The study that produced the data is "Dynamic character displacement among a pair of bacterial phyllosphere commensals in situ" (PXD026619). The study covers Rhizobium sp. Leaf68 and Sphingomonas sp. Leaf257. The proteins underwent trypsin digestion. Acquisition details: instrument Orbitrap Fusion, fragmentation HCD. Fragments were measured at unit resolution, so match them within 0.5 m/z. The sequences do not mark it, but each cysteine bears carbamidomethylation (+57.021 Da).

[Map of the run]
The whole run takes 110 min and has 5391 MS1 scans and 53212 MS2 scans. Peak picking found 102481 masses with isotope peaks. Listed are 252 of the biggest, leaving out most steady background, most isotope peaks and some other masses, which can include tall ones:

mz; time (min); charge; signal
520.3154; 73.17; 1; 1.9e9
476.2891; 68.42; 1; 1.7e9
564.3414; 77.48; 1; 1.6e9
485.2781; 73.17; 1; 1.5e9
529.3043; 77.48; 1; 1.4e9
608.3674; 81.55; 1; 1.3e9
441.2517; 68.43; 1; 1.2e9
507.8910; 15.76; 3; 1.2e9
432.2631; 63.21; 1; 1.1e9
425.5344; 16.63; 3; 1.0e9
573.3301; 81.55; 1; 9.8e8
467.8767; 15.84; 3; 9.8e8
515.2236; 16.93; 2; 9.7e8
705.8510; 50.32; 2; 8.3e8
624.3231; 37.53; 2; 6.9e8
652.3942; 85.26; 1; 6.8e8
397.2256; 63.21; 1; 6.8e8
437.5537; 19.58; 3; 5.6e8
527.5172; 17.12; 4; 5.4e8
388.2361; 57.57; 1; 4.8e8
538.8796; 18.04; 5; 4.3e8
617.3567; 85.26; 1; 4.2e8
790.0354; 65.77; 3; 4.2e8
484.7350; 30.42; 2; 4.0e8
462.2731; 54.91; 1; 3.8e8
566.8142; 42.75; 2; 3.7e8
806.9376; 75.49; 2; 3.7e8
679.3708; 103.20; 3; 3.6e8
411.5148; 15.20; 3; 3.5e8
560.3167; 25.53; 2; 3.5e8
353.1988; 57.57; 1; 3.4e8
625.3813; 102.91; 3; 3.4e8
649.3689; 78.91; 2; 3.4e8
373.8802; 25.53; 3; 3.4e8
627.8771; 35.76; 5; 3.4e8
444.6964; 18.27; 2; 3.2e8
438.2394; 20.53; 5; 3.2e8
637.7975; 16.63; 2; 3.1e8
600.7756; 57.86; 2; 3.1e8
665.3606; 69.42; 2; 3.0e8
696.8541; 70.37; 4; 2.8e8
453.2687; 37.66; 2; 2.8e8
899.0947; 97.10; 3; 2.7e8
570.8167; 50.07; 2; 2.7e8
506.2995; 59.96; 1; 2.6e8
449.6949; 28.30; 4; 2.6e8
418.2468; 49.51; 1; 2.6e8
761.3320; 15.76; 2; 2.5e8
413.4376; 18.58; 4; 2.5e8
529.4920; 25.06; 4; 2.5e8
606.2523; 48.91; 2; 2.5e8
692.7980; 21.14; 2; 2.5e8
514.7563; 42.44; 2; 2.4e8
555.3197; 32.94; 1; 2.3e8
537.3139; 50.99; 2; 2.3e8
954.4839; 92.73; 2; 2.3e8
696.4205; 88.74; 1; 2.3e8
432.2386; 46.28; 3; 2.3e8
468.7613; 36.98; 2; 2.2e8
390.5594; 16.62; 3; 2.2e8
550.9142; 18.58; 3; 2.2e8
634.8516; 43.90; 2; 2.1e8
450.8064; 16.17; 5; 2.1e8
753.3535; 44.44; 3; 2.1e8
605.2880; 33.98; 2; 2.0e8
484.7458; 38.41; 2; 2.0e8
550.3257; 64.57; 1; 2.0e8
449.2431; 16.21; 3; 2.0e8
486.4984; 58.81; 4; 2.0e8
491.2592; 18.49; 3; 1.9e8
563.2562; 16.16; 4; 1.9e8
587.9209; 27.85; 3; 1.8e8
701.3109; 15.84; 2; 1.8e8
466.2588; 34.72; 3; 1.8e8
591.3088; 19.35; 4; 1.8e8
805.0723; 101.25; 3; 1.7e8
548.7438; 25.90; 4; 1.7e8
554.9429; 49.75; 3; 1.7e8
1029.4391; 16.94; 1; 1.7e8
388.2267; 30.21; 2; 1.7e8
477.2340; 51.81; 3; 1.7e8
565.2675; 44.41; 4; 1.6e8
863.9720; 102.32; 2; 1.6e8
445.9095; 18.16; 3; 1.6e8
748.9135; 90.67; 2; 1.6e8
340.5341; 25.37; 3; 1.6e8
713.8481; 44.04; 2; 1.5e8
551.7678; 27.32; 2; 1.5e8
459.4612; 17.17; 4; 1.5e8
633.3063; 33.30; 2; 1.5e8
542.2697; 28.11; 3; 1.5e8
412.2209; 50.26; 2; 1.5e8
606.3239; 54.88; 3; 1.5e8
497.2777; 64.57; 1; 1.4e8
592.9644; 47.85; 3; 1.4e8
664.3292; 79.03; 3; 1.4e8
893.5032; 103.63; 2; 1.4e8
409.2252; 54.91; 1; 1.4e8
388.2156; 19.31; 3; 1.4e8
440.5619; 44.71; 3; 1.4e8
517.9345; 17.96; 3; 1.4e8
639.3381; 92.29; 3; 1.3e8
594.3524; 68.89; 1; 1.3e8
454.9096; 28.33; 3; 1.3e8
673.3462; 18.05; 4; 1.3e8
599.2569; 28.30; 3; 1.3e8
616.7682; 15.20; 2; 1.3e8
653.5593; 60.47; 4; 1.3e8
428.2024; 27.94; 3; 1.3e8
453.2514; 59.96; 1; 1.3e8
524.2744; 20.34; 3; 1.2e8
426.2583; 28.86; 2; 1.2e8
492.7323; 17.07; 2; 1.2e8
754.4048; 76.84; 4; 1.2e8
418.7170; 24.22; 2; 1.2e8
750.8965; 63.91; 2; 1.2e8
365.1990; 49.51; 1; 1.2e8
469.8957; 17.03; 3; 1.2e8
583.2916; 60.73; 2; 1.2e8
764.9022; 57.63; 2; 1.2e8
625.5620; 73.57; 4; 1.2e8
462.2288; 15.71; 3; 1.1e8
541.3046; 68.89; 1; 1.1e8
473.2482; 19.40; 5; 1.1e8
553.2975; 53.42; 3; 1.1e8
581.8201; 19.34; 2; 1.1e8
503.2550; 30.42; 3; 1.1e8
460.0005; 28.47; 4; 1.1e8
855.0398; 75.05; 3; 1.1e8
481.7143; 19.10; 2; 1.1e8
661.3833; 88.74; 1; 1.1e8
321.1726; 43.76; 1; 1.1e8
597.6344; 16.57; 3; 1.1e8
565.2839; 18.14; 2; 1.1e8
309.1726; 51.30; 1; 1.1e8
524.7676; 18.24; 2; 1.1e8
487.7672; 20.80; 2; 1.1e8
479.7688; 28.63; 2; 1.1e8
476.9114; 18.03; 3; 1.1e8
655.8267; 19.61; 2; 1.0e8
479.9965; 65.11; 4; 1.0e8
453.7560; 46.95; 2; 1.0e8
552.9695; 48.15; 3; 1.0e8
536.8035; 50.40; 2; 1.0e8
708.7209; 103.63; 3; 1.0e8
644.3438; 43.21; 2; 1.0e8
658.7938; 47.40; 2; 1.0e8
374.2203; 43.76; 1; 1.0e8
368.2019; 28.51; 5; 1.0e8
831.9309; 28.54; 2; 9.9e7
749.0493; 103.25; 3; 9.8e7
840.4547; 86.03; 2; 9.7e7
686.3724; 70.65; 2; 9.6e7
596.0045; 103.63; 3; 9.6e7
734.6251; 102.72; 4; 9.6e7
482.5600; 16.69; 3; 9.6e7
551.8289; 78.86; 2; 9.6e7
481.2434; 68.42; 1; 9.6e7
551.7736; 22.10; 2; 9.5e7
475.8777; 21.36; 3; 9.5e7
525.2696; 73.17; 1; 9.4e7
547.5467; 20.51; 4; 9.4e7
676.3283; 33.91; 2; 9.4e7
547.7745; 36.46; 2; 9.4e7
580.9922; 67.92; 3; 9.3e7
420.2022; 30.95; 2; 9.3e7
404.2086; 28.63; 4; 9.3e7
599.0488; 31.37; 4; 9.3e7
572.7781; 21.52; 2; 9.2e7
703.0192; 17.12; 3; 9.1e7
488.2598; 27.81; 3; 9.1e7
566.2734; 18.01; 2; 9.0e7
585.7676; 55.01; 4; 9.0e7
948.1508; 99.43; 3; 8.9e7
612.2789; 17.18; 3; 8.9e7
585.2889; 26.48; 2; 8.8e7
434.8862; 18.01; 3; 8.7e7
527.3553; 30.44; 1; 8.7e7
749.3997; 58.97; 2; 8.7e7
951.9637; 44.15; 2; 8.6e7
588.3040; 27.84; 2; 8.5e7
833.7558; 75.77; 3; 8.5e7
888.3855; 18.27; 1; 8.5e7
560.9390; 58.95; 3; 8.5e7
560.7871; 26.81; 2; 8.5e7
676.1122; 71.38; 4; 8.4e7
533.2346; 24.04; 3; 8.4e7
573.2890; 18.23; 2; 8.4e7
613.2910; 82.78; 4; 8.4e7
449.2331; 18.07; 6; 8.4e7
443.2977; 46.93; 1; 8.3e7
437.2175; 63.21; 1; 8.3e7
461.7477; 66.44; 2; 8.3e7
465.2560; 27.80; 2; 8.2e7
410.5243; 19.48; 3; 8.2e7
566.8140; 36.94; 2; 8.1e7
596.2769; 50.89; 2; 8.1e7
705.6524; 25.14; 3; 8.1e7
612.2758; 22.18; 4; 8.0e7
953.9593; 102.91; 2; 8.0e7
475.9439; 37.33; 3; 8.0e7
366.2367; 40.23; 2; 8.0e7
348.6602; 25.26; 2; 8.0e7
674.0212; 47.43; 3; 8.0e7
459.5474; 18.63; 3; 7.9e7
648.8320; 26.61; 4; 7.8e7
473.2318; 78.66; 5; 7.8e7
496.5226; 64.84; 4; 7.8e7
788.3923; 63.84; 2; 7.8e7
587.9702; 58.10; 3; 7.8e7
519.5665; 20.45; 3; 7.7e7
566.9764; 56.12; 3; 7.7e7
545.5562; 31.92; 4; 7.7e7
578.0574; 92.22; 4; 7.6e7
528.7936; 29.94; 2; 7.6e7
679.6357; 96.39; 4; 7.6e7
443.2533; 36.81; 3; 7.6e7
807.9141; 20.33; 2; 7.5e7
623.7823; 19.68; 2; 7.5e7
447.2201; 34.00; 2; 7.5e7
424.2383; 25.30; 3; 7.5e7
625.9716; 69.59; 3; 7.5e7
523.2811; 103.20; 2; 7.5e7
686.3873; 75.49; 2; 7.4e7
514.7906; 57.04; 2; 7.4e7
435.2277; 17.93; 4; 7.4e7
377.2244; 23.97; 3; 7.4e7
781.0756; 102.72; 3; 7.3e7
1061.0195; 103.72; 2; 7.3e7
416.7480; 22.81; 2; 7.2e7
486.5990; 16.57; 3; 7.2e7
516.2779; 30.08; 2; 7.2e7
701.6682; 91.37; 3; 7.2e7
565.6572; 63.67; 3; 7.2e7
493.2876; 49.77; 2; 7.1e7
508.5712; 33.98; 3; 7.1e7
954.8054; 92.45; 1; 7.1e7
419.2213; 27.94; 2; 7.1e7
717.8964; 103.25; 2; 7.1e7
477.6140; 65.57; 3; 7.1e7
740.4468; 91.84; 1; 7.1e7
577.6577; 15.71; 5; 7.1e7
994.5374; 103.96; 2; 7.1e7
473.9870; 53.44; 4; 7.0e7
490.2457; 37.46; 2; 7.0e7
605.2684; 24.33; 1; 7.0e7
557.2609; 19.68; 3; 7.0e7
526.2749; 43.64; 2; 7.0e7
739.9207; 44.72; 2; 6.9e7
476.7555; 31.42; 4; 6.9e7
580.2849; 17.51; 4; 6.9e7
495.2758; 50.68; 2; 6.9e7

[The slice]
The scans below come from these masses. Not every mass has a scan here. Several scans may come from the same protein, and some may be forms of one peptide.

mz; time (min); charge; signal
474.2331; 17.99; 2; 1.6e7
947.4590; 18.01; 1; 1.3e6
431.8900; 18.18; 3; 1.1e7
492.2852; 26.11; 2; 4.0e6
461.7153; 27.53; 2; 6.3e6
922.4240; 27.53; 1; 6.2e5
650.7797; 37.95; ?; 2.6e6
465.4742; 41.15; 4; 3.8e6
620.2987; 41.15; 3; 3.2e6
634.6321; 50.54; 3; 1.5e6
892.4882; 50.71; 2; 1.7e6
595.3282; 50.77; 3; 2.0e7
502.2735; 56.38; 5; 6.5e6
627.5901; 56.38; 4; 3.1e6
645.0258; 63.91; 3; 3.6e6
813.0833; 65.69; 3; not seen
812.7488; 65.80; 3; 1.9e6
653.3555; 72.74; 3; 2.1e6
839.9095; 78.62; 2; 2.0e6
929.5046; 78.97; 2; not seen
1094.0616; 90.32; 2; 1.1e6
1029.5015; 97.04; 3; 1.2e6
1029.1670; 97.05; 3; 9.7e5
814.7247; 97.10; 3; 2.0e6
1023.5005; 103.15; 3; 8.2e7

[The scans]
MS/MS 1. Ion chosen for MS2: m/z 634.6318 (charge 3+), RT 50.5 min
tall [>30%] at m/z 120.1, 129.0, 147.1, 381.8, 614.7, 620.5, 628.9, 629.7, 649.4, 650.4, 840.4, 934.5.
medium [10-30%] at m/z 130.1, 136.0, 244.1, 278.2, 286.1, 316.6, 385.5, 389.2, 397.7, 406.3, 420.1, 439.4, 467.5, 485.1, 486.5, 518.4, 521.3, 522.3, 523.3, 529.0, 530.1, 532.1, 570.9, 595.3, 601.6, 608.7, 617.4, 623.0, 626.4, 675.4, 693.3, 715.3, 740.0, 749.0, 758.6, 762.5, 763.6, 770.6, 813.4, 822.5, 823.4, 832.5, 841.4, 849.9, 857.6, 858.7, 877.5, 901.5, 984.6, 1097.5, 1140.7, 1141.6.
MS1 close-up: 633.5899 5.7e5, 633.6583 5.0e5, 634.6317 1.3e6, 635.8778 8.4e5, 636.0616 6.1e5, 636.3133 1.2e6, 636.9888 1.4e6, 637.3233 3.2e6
Proposed peptide: [Carbamyl]-GSADRYFQGDIKDQMK (0.70)
Source protein: Inosine-5'-monophosphate dehydrogenase (guaB, A0ABU5LL52, Sphingomonas sanguinis), if the peptide is right
Ion assignments:
120.1,imm. F
129.0,y1-H2O
136.0,imm. Y
147.1,y1
278.2,y2
381.8,y6^2
389.2,y3-NH3
406.3,y3
439.4,y7^2
521.3,y4
530.1,b5
532.1,y9^2
570.9,b10^2
601.6,y15^3
628.9,prec-H2O^3
649.4,y5
675.4,b6-H2O
693.3,b6
740.0,b13-H2O^2
749.0,b13^2
762.5,y6
763.6,y6 isotope
822.5,y13^2 or b7-H2O
840.4,b7
841.4,b7 isotope
877.5,y7
901.5,y15^2
934.5,y8

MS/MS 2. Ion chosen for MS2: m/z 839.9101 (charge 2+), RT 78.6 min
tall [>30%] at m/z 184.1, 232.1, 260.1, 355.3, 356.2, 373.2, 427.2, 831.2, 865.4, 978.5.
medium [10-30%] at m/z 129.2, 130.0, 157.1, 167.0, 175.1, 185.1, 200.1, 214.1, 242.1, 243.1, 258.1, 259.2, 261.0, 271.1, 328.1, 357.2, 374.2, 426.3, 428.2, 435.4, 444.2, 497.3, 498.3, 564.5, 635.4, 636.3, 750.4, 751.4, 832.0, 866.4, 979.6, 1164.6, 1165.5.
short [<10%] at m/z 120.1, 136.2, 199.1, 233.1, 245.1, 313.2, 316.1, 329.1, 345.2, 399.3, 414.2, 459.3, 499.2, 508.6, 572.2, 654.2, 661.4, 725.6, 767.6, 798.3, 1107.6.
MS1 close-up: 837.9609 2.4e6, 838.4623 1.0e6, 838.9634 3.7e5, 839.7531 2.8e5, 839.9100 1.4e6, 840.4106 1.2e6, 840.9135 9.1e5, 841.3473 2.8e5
Proposed peptide: QMLAAGEIDDAEFIR (0.99)
Source protein: Dihydroxy-acid dehydratase family protein (N4G62_05125, A0ABU5LNA1, Sphingomonas sanguinis)
Ion assignments:
120.1,imm. F
157.1,y1-H2O
175.1,y1
232.1,a2
242.1,b2-H2O
260.1,b2
345.2,a3
355.3,b3-H2O
356.2,b3-NH3
357.2,b3-NH3 isotope
373.2,b3
374.2,b3 isotope
426.3,b4-H2O
427.2,b4-NH3
428.2,b4-NH3 isotope
435.4,y3
444.2,b4
497.3,b5-H2O
498.3,b5-NH3
499.2,b5-NH3 isotope
572.2,b6
635.4,y5
654.2,y12^2
750.4,y6
751.4,y6 isotope
831.2,prec-H2O^2
865.4,y7
866.4,y7 isotope
978.5,y8
979.6,y8 isotope
1107.6,y9
1164.6,y10
1165.5,y10 isotope

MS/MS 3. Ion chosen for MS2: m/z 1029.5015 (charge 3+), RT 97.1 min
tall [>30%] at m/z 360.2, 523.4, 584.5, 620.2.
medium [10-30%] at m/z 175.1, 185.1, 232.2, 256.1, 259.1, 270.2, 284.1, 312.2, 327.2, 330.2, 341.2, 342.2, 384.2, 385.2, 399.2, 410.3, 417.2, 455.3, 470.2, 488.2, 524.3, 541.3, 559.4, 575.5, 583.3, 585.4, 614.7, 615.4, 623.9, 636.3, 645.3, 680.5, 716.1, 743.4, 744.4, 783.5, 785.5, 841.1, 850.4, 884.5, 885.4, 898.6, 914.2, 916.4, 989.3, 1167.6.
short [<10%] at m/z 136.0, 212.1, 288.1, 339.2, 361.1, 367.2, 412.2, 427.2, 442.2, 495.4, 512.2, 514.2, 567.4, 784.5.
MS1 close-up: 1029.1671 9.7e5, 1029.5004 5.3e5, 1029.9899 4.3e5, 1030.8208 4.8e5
Proposed peptide: ALAAGAGACM[Oxidation]VGSLLAGTEEAPGETFLYQGR as its M+2 isotope (0.99)
Source protein: Inosine-5'-monophosphate dehydrogenase (guaB, A0ABU5LL52, Sphingomonas sanguinis)
Ion assignments:
136.0,imm. Y
175.1,y1
185.1,b2
232.2,y2
256.1,b3
327.2,b4
360.2,y3
361.1,y3 isotope
384.2,b5
427.2,a6
455.3,b6
512.2,b7
523.4,y4
524.3,y4 isotope
583.3,b8
584.5,y10^2
620.2,y11^2
636.3,y5
680.5,b15^2
716.1,b16^2
743.4,b9
783.5,y6
850.4,b19-H2O^2
884.5,y7
1167.6,y10

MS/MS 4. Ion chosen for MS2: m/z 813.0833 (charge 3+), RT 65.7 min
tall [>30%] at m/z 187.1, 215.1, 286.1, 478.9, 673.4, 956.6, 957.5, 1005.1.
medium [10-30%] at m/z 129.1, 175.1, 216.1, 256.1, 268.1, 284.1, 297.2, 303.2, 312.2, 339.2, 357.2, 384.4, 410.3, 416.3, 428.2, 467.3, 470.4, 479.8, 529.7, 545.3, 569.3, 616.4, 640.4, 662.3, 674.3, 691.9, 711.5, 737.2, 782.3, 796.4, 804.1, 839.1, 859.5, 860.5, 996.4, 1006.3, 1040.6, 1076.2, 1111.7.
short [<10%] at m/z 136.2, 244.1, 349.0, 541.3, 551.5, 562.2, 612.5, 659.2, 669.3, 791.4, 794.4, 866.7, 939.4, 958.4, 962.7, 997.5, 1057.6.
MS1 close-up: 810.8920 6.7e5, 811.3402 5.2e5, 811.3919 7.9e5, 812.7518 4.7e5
Proposed peptide: TLAAAGGYKYPASQTPWQEIQR as its M+1 isotope (0.99)
Source protein: Dihydroxy-acid dehydratase family protein (N4G62_05125, A0ABU5LNA1, Sphingomonas sanguinis)
Ion assignments:
136.2,imm. Y
175.1,y1
187.1,a2
215.1,b2
268.1,b3-H2O
286.1,b3
303.2,y2
339.2,b4-H2O
357.2,b4
416.3,y3
428.2,b5
467.3,b6-H2O
478.9,y7^2
545.3,y4
673.4,y5
674.3,y5 isotope
859.5,y6
860.5,y6 isotope
866.7,y14^2
956.6,y7
957.5,y7 isotope
1005.1,y17^2
1040.6,y18^2 or y8-NH3
1057.6,y8
1076.2,y19^2
1111.7,y20^2

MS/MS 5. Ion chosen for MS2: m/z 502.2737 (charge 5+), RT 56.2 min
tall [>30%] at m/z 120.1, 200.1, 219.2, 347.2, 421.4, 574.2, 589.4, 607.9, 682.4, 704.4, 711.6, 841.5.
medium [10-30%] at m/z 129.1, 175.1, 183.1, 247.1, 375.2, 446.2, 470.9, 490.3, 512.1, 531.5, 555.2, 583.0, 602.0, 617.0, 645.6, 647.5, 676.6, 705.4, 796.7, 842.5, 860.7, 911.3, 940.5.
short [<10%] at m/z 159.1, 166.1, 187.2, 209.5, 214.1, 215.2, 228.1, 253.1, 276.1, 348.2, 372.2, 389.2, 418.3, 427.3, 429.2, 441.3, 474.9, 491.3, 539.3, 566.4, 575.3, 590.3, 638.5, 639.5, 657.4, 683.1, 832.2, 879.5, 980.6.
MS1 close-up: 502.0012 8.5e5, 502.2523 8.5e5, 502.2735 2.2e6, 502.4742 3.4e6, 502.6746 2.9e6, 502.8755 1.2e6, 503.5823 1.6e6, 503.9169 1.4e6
Proposed peptide: AQFVQITGAGLKESHVHDVTITR (0.99)
Source protein: Inosine-5'-monophosphate dehydrogenase (guaB, A0ABU5LL52, Sphingomonas sanguinis)
Ion assignments:
120.1,imm. F
175.1,y1
183.1,b2-NH3
200.1,b2
276.1,y2
347.2,b3
372.2,y3-NH3
389.2,y3
418.3,a4
421.4,y7^2
429.2,b4-NH3
446.2,b4
470.9,y8^2
474.9,y12^3
490.3,y4
491.3,y4 isotope
531.5,y14^3
539.3,y9^2
555.2,y15^3
574.2,y16^3 or b5
583.0,y10^2
589.4,y5
590.3,y5 isotope
607.9,b12^2
638.5,y11-H2O^2
645.6,y18^3
647.5,y11^2
704.4,y6
705.4,y6 isotope
711.6,y12^2
796.7,y14^2
832.2,y15^2
841.5,y7
842.5,y7 isotope
860.7,y16^2
911.3,y17^2
940.5,y8

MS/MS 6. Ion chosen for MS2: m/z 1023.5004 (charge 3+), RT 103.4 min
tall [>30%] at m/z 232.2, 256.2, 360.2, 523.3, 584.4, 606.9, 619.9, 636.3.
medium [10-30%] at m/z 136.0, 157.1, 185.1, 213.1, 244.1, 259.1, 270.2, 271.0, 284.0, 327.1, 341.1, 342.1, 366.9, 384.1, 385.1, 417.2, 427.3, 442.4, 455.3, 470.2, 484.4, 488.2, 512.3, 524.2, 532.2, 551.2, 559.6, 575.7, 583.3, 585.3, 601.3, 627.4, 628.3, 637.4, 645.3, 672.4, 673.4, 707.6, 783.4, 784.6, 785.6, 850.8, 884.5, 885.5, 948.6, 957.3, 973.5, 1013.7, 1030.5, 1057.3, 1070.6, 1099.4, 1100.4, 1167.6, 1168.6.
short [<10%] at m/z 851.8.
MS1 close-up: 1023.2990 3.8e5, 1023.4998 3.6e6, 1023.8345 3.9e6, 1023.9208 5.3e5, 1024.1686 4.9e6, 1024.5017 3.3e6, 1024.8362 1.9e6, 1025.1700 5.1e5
Proposed peptide: ALAAGAGACMVGSLLAGTEEAPGETFLYQGR (0.99)
Source protein: Inosine-5'-monophosphate dehydrogenase (guaB, A0ABU5LL52, Sphingomonas sanguinis)
Ion assignments:
136.0,imm. Y
157.1,y1-H2O or a2
185.1,b2
232.2,y2
256.2,b3
327.1,b4
360.2,y3
455.3,b6
512.3,b7
523.3,y4
524.2,y4 isotope
583.3,b8
584.4,y10^2
619.9,y11^2
636.3,y5
637.4,y5 isotope
672.4,b15^2
783.4,y6
784.6,y6 isotope
884.5,y7
885.5,y7 isotope
973.5,b11
1030.5,b12
1070.6,y9
1167.6,y10
1168.6,y10 isotope

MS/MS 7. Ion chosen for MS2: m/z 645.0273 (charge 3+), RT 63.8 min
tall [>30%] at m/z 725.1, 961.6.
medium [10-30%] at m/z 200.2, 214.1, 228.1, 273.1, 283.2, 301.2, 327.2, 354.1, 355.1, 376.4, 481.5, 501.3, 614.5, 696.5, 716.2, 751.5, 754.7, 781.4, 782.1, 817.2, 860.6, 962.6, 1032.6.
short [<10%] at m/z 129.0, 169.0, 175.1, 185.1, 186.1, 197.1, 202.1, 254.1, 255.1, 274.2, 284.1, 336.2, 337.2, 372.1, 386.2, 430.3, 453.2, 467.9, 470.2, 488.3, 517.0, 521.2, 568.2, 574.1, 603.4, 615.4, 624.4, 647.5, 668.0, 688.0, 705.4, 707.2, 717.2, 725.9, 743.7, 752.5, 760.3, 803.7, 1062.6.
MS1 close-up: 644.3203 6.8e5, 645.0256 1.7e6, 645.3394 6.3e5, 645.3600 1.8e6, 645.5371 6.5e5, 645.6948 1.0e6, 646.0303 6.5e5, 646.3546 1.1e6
Proposed peptide: VNSAIGGSTNAPIHLAAIAR (0.99)
Source protein: Dihydroxy-acid dehydratase family protein (N4G62_05125, A0ABU5LNA1, Sphingomonas sanguinis)
Ion assignments:
175.1,y1
197.1,b2-NH3
214.1,b2
228.1,y2-H2O
273.1,a3
283.2,b3-H2O
301.2,b3
354.1,b4-H2O
372.1,b4
376.4,y7^2
430.3,y4
481.5,y9^2
501.3,y5
517.0,y10^2
574.1,y11^2 or y18^3
614.5,y6
624.4,y12^2
668.0,y13^2
696.5,y14^2
725.1,y15^2
751.5,y7
781.4,y16^2
817.2,y17^2
860.6,y18^2
961.6,y9
962.6,y9 isotope
1032.6,y10

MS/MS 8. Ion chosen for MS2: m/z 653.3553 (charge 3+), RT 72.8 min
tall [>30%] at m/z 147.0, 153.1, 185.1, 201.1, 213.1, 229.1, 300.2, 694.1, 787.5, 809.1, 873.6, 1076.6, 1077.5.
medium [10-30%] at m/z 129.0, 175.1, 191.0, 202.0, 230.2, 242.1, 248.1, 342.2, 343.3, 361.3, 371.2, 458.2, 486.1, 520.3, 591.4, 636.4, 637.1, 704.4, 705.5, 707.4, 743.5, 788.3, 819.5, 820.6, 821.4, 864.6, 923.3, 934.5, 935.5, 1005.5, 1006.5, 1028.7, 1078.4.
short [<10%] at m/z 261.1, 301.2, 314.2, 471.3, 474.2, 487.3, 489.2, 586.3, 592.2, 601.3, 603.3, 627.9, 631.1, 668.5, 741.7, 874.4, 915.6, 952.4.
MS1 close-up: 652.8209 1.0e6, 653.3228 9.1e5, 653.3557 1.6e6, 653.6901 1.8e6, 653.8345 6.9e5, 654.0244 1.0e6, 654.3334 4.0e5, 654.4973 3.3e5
Proposed peptide: IVEMVNEDLKPSEILTK (0.99)
Source protein: Dihydroxy-acid dehydratase family protein (N4G62_05125, A0ABU5LNA1, Sphingomonas sanguinis)
Ion assignments:
129.0,y1-H2O
147.0,y1
185.1,a2
213.1,b2
248.1,y2
314.2,a3
342.2,b3
361.3,y3
458.2,y8^2
474.2,y4
603.3,y5
637.1,y11^2
694.1,y12^2
743.5,y13^2
787.5,y7
788.3,y7 isotope
809.1,y14^2
873.6,y15^2
915.6,y8
923.3,y16^2
1028.7,y9

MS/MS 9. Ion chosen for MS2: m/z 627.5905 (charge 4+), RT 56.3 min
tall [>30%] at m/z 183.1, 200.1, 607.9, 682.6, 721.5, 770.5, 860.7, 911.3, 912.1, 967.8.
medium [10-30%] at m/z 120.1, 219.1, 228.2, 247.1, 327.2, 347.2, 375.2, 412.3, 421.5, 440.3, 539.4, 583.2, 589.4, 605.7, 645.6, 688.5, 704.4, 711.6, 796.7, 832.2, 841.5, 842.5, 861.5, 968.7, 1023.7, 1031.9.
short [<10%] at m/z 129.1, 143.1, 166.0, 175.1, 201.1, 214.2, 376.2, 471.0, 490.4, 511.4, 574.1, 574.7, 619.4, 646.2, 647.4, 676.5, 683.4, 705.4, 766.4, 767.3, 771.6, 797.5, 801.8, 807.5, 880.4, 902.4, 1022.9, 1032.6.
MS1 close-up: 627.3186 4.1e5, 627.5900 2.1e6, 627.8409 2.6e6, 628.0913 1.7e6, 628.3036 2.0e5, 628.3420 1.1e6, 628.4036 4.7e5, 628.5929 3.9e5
Same neutral mass as scan 5, at another charge and at about the same time. Shared peaks include scan 5's y8^2, y9^2, y12^2, y14^2, y15^2, y16^2, y17^2 and y18^3.
Proposed peptide: AQFVQITGAGLKESHVHDVTITR (0.99)
Source protein: Inosine-5'-monophosphate dehydrogenase (guaB, A0ABU5LL52, Sphingomonas sanguinis)
Ion assignments:
120.1,imm. F
175.1,y1
183.1,b2-NH3
200.1,b2
347.2,b3
421.5,y7^2
471.0,y8^2
490.4,y4
539.4,y9^2
589.4,y5
607.9,b12^2 or y17^3
645.6,y18^3
704.4,y6
705.4,y6 isotope
711.6,y12^2
721.5,y20^3
770.5,y21^3 or b7-H2O
796.7,y14^2
832.2,y15^2
841.5,y7
842.5,y7 isotope
860.7,y16^2
911.3,y17^2
967.8,y18^2
1031.9,y19^2

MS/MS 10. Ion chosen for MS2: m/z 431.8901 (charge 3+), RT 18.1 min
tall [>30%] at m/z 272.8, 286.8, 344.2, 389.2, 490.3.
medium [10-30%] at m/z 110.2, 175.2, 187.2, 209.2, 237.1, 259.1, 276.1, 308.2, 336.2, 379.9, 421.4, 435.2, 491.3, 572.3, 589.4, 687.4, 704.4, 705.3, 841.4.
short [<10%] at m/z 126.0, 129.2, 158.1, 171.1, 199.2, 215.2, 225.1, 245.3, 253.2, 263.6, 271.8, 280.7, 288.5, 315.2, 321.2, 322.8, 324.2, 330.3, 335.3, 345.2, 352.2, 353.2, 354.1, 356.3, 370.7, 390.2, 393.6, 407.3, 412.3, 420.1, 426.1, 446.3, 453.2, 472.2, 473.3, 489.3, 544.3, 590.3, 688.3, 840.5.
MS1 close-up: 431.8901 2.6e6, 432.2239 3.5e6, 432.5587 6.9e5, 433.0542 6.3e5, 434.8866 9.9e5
Against scan 5, the neutral mass is about 1213.68 Da lighter. Recurring here: that scan's y1, y2, y3, y4, y5, y6, y7 and y7^2.
Proposed peptide: ESHVHDVTITR (0.99)
Source protein: Inosine-5'-monophosphate dehydrogenase (guaB, A0ABU5LL52, Sphingomonas sanguinis)
Ion assignments:
158.1,y1-NH3
175.2,y1
199.2,b2-H2O
259.1,y2-NH3
276.1,y2
336.2,b3-H2O
354.1,b3
389.2,y3
390.2,y3 isotope
421.4,y7^2
435.2,b4-H2O
472.2,y4-H2O
490.3,y4
491.3,y4 isotope
572.3,y5-NH3 or b5-H2O
589.4,y5
687.4,y6-NH3 or b6-H2O
704.4,y6
841.4,y7

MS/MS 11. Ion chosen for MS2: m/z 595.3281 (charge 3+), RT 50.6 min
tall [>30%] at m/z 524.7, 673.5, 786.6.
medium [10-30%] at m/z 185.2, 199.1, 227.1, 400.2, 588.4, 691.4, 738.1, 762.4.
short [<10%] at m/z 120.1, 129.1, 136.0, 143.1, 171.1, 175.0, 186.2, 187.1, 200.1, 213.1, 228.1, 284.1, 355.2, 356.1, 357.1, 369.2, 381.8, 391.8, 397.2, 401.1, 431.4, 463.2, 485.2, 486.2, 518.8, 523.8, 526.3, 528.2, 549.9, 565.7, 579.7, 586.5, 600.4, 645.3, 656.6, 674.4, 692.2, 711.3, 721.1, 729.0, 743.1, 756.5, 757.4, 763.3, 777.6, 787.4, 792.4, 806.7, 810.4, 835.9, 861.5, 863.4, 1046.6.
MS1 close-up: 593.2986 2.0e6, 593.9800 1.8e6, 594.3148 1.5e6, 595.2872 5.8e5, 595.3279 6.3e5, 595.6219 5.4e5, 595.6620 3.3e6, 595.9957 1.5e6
Proposed peptide: LVPEGIEGQVAYKGPAR (0.99)
Source protein: Inosine-5'-monophosphate dehydrogenase (guaB, A0ABU5LL52, Sphingomonas sanguinis)
Ion assignments:
136.0,imm. Y
175.0,y1
185.2,a2
213.1,b2
400.2,y4
401.1,y4 isotope
431.4,y8^2
518.8,y15-H2O^3
523.8,y10^2
524.7,y15^3
528.2,y5
588.4,y11^2
673.5,y13^2
691.4,y6
738.1,y14^2
762.4,y7
763.3,y7 isotope
786.6,y15^2
835.9,y16^2
861.5,y8
1046.6,y10

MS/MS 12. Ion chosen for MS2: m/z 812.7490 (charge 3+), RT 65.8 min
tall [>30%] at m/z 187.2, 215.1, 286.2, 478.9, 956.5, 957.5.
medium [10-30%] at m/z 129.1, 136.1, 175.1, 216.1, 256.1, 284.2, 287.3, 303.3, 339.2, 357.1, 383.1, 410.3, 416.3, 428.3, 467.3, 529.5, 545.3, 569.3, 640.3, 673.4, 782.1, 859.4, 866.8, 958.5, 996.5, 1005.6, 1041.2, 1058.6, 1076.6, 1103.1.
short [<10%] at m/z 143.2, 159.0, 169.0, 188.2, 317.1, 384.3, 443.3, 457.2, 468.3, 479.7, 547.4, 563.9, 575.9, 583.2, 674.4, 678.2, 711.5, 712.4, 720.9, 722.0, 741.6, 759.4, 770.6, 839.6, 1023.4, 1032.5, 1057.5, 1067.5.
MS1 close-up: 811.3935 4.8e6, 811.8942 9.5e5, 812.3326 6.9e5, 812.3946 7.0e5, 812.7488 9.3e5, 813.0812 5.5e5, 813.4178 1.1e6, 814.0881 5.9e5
Proposed peptide: TLAAAGGYKYPASQTPWQEIQR (0.99)
Source protein: Dihydroxy-acid dehydratase family protein (N4G62_05125, A0ABU5LNA1, Sphingomonas sanguinis)
Ion assignments:
136.1,imm. Y
159.0,imm. W
175.1,y1
187.2,a2
215.1,b2
286.2,b3
303.3,y2
339.2,b4-H2O
357.1,b4
410.3,b5-H2O
416.3,y3
428.3,b5
457.2,a6
467.3,b6-H2O
478.9,y7^2
545.3,y4
547.4,b11^2
673.4,y5
674.4,y5 isotope
720.9,y12^2
859.4,y6
956.5,y7
957.5,y7 isotope
996.5,b10
1057.5,y8
1058.6,b20-H2O^2

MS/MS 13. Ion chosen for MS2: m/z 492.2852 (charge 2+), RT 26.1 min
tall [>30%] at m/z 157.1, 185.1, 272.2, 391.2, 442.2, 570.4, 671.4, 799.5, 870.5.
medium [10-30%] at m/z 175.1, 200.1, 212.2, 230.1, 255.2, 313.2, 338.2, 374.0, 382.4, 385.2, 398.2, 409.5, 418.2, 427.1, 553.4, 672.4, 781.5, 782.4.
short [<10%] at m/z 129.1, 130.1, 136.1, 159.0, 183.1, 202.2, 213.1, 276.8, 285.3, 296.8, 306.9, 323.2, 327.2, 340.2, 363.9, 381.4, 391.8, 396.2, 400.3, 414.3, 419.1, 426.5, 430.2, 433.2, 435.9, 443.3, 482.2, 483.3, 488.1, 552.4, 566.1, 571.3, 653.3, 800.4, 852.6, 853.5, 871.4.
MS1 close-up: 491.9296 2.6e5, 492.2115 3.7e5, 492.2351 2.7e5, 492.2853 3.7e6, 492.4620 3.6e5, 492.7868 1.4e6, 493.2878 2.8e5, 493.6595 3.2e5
Proposed peptide: IAQTQGLPR (0.99)
Source protein: Dihydroxy-acid dehydratase family protein (N4G62_05125, A0ABU5LNA1, Sphingomonas sanguinis)
Ion assignments:
157.1,a2
175.1,y1
185.1,b2
255.2,y2-NH3
272.2,y2
285.3,a3
313.2,b3
385.2,y3
396.2,b4-H2O
400.3,y7^2
414.3,b4
435.9,y8^2
442.2,y4
443.3,y4 isotope
483.3,prec-H2O^2
553.4,y5-NH3
570.4,y5
653.3,y6-H2O
671.4,y6
672.4,y6 isotope
781.5,y7-H2O or a8
782.4,y7-NH3
799.5,y7
800.4,y7 isotope
852.6,y8-H2O
853.5,y8-NH3
870.5,y8
871.4,y8 isotope

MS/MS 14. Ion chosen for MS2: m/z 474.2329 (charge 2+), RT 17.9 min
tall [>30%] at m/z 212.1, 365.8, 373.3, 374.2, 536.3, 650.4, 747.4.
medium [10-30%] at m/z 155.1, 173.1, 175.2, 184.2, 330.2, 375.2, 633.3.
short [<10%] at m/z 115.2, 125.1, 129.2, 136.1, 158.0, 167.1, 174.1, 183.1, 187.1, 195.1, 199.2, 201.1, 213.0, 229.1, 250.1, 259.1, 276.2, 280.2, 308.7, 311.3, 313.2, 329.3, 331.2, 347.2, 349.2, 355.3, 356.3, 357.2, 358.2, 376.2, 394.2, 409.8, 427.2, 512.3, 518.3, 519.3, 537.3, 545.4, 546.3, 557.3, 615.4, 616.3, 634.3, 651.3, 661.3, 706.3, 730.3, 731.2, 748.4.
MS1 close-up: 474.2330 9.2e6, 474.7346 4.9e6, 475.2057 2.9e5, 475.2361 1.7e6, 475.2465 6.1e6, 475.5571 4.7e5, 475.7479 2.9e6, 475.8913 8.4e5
Proposed peptide: EAPNYPTR (0.99)
Source protein: Inosine-5'-monophosphate dehydrogenase (guaB, A0ABU5LL52, Sphingomonas sanguinis)
Ion assignments:
136.1,imm. Y
173.1,a2
175.2,y1
183.1,b2-H2O
201.1,b2
276.2,y2
355.3,y3-H2O
356.3,y3-NH3
357.2,y3-NH3 isotope
373.3,y3
374.2,y6^2
394.2,b4-H2O
519.3,y4-NH3
536.3,y4
537.3,y4 isotope
557.3,b5-H2O
633.3,y5-NH3
634.3,y5-NH3 isotope
650.4,y5
651.3,y5 isotope
730.3,y6-NH3
731.2,y6-NH3 isotope
747.4,y6
748.4,y6 isotope

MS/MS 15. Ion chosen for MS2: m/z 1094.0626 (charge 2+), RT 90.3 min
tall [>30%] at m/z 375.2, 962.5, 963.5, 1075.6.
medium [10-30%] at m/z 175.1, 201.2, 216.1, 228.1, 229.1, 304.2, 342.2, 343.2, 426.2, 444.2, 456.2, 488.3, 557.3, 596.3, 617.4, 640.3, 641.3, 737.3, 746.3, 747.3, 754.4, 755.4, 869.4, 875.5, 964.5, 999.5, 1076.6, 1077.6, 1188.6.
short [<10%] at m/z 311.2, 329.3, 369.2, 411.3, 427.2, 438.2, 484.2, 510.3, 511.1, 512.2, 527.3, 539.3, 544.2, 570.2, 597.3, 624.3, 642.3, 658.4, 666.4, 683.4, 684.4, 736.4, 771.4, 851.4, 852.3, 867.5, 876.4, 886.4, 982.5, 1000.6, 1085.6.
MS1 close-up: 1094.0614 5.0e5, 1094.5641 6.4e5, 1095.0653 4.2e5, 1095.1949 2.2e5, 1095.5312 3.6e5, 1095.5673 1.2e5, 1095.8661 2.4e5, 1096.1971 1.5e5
Proposed peptide: IDLNTGSANILISEEELAER (0.99)
Source protein: Dihydroxy-acid dehydratase family protein (N4G62_05125, A0ABU5LNA1, Sphingomonas sanguinis)
Ion assignments:
175.1,y1
201.2,a2
229.1,b2
304.2,y2
342.2,b3
375.2,y3
438.2,b4-H2O
456.2,b4
488.3,y4
539.3,b5-H2O
557.3,b5
596.3,b6-H2O
617.4,y5
683.4,b7-H2O
746.3,y6
747.3,y6 isotope
754.4,b8-H2O
755.4,b8-NH3
869.4,b9-NH3
875.5,y7
876.4,y7 isotope
886.4,b9
962.5,y8
963.5,y8 isotope
982.5,b10-NH3
999.5,b10
1000.6,b10 isotope
1075.6,y9
1076.6,y9 isotope
1188.6,y10

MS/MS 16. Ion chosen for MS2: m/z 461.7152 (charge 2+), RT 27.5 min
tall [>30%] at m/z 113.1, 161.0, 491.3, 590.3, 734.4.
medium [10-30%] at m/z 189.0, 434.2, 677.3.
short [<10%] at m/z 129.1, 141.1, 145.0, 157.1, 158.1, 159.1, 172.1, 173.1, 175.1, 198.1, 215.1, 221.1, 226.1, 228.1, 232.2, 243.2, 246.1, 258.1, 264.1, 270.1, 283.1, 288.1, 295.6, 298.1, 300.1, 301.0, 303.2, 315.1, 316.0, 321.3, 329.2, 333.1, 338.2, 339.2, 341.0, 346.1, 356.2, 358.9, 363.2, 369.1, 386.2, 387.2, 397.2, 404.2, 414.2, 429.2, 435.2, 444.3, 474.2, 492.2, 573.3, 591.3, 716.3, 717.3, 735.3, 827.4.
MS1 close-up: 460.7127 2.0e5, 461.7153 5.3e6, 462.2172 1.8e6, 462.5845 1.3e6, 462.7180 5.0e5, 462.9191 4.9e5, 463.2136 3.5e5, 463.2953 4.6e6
Proposed peptide: GMGSVGAMGR (0.99)
Source protein: Inosine-5'-monophosphate dehydrogenase (guaB, A0ABU5LL52, Sphingomonas sanguinis)
Ion assignments:
161.0,a2
175.1,y1
189.0,b2
215.1,y2-NH3
232.2,y2
246.1,b3
295.6,y6^2
315.1,b4-H2O
333.1,b4
346.1,y3-NH3
363.2,y3
414.2,b5-H2O
434.2,y4
435.2,y4 isotope
474.2,y5-NH3
491.3,y5
492.2,y5 isotope
590.3,y6
591.3,y6 isotope
677.3,y7
716.3,y8-H2O
734.4,y8
735.3,y8 isotope

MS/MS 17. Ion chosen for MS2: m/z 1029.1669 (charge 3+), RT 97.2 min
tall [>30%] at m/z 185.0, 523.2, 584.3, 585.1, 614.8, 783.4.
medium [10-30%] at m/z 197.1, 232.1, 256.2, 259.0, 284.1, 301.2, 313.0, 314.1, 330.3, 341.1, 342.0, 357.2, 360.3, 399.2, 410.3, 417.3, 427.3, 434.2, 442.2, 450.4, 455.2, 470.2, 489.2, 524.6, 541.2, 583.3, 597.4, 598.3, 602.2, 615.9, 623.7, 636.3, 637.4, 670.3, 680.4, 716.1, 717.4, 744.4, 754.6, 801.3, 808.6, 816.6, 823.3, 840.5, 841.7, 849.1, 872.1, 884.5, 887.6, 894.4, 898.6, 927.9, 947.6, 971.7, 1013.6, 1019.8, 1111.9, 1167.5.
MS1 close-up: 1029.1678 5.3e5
Proposed peptide: ALAAGAGACM[Oxidation]VGSLLAGTEEAPGETFLYQGR as its M+1 isotope (0.90)
Source protein: Inosine-5'-monophosphate dehydrogenase (guaB, A0ABU5LL52, Sphingomonas sanguinis)
Ion assignments:
185.0,b2
232.1,y2
256.2,b3
360.3,y3
455.2,b6
523.2,y4
583.3,b8
584.3,y10^2
636.3,y5
680.4,b15^2
716.1,b16^2
744.4,b17^2
783.4,y6
884.5,y7
1013.6,y8
1167.5,y10

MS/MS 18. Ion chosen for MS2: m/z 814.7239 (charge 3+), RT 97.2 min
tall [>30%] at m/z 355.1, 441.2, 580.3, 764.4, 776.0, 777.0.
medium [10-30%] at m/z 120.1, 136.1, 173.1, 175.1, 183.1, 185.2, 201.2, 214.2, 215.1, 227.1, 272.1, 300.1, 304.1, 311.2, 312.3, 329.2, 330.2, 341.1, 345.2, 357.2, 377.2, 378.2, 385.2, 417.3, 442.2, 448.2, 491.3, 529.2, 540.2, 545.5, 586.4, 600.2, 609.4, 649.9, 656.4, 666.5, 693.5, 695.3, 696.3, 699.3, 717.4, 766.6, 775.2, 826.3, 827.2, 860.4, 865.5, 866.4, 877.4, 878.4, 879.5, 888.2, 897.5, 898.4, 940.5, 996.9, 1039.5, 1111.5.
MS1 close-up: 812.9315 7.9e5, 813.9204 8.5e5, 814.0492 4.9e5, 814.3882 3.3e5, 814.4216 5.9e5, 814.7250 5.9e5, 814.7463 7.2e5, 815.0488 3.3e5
Proposed peptide: SRAWFDNPENIDMTALYLER as its M+1 isotope (0.98)
Source protein: a variant or close relative of Dihydroxy-acid dehydratase family protein (N4G62_05125, A0ABU5LNA1, Sphingomonas sanguinis)
Ion assignments:
120.1,imm. F
136.1,imm. Y
175.1,y1
304.1,y2
417.3,y3
580.3,y4
609.4,b10^2
693.5,y5
764.4,y6
860.4,b7-NH3
865.5,y7
877.4,b7
897.5,y15^2
1111.5,y9

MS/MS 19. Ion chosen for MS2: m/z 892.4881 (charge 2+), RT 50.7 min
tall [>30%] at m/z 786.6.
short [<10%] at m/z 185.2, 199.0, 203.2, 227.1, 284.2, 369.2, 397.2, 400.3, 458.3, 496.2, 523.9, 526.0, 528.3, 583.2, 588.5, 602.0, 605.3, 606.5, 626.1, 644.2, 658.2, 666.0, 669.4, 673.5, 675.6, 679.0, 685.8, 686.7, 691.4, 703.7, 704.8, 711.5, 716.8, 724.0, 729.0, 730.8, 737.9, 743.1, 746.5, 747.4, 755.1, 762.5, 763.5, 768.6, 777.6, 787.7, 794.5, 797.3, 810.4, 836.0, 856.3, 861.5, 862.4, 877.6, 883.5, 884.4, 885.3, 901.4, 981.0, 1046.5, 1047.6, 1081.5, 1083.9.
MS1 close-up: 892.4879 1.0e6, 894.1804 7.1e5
The same neutral mass as scan 11, at another charge and at about the same time. The peaks in common include scan 11's y6, y7, y8, y10, y13^2, y14^2, y15^2 and y16^2.
Proposed peptide: LVPEGIEGQVAYKGPAR (0.99)
Source protein: Inosine-5'-monophosphate dehydrogenase (guaB, A0ABU5LL52, Sphingomonas sanguinis)
Ion assignments:
185.2,a2
400.3,y4
528.3,y5
673.5,y13^2
691.4,y6
737.9,y14^2
762.5,y7
763.5,y7 isotope
786.6,y15^2
836.0,y16^2
861.5,y8
862.4,y8 isotope
1046.5,y10
1047.6,y10 isotope

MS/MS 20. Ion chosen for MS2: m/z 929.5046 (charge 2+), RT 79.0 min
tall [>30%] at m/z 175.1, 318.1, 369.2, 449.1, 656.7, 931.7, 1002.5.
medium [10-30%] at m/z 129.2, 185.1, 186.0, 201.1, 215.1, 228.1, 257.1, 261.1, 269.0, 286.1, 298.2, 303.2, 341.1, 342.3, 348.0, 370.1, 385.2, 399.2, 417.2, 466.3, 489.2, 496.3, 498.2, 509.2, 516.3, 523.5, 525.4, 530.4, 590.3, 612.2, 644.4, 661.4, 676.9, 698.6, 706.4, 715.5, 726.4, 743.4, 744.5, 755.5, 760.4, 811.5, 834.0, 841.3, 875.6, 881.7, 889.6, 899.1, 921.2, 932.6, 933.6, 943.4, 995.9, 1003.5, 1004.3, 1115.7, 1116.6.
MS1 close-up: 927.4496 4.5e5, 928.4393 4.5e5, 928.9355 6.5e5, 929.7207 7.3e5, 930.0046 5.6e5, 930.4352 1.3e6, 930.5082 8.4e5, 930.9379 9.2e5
Proposed peptide: LSDTVQVIAGNVATAAATR (0.99)
Source protein: Inosine-5'-monophosphate dehydrogenase (guaB, A0ABU5LL52, Sphingomonas sanguinis)
Ion assignments:
175.1,y1
201.1,b2
298.2,b3-H2O
399.2,b4-H2O
417.2,b4
466.3,y10^2
489.2,y5
498.2,b5-H2O
516.3,b5
590.3,y6
644.4,b6
661.4,y7
715.5,a7
726.4,b7-NH3
743.4,b7
760.4,y8
931.7,y10
932.6,y10 isotope
1002.5,y11
1003.5,y11 isotope
1115.7,y12
1116.6,y12 isotope

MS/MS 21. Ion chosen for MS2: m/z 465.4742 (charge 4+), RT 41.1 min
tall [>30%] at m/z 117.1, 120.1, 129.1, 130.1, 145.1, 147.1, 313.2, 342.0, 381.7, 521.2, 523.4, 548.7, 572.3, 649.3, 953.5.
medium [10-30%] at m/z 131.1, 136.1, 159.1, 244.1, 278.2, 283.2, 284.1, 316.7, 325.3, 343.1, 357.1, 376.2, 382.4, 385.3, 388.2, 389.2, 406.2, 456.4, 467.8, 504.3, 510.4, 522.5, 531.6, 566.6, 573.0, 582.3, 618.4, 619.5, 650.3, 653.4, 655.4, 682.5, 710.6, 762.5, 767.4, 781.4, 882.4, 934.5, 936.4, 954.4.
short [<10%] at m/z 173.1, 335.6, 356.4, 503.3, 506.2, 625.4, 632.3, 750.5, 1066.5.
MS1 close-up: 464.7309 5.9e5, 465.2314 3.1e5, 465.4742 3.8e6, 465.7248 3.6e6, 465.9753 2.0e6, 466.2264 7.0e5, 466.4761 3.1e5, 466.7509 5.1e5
Proposed peptide: GSADRYFQGDIKDQMK (0.99)
Source protein: Inosine-5'-monophosphate dehydrogenase (guaB, A0ABU5LL52, Sphingomonas sanguinis)
Ion assignments:
117.1,a2
120.1,imm. F
129.1,y1-H2O
136.1,imm. Y
145.1,b2
147.1,y1
244.1,b5^2
278.2,y2
381.7,y6^2
388.2,y3-H2O
389.2,y3-NH3
406.2,y3
467.8,y8^2
503.3,y4-H2O
510.4,y12^3
521.2,y4
548.7,y13^3
572.3,y14^3
632.3,b6-H2O or y5-NH3
649.3,y5
762.5,y6
934.5,y8

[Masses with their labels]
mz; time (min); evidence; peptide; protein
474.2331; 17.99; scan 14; EAPNYPTR; guaB
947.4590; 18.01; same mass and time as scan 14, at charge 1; EAPNYPTR; guaB
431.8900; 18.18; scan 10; ESHVHDVTITR; guaB
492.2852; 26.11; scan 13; IAQTQGLPR; Dihydroxy-acid dehydratase family protein (A0ABU5LNA1)
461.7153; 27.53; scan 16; GMGSVGAMGR; guaB
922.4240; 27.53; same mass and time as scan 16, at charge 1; GMGSVGAMGR; guaB
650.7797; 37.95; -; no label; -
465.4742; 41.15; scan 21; GSADRYFQGDIKDQMK; guaB
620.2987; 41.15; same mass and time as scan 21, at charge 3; GSADRYFQGDIKDQMK; guaB
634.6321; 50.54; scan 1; [Carbamyl]-GSADRYFQGDIKDQMK (uncertain); guaB, if the peptide is right
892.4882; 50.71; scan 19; LVPEGIEGQVAYKGPAR; guaB
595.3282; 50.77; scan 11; LVPEGIEGQVAYKGPAR; guaB
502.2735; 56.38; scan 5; AQFVQITGAGLKESHVHDVTITR; guaB
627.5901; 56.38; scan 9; AQFVQITGAGLKESHVHDVTITR; guaB
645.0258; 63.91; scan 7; VNSAIGGSTNAPIHLAAIAR; Dihydroxy-acid dehydratase family protein (A0ABU5LNA1)
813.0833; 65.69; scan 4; TLAAAGGYKYPASQTPWQEIQR as its M+1 isotope; Dihydroxy-acid dehydratase family protein (A0ABU5LNA1)
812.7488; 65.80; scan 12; TLAAAGGYKYPASQTPWQEIQR; Dihydroxy-acid dehydratase family protein (A0ABU5LNA1)
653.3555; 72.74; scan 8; IVEMVNEDLKPSEILTK; Dihydroxy-acid dehydratase family protein (A0ABU5LNA1)
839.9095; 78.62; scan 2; QMLAAGEIDDAEFIR; Dihydroxy-acid dehydratase family protein (A0ABU5LNA1)
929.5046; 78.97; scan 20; LSDTVQVIAGNVATAAATR; guaB
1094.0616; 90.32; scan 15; IDLNTGSANILISEEELAER; Dihydroxy-acid dehydratase family protein (A0ABU5LNA1)
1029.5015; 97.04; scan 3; ALAAGAGACM[Oxidation]VGSLLAGTEEAPGETFLYQGR as its M+2 isotope; guaB
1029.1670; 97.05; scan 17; ALAAGAGACM[Oxidation]VGSLLAGTEEAPGETFLYQGR as its M+1 isotope; guaB
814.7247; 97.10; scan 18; SRAWFDNPENIDMTALYLER as its M+1 isotope; a variant or close relative of Dihydroxy-acid dehydratase family protein (A0ABU5LNA1)
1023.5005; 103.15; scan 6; ALAAGAGACMVGSLLAGTEEAPGETFLYQGR; guaB

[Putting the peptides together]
- Scans 2, 4, 7, 8, 12, 13, 15 and 18: 7 peptides of Dihydroxy-acid dehydratase family protein (N4G62_05125, A0ABU5LNA1, Sphingomonas sanguinis) or of its close relatives.
- Scans 3, 5, 6, 9, 10, 11, 14, 16, 17, 19, 20 and 21: 8 peptides of Inosine-5'-monophosphate dehydrogenase (guaB, A0ABU5LL52, Sphingomonas sanguinis). These scans cover residues 264-282, 347-377, 384-426 and 455-485 of its 485 residues. Scan 1 may belong here too.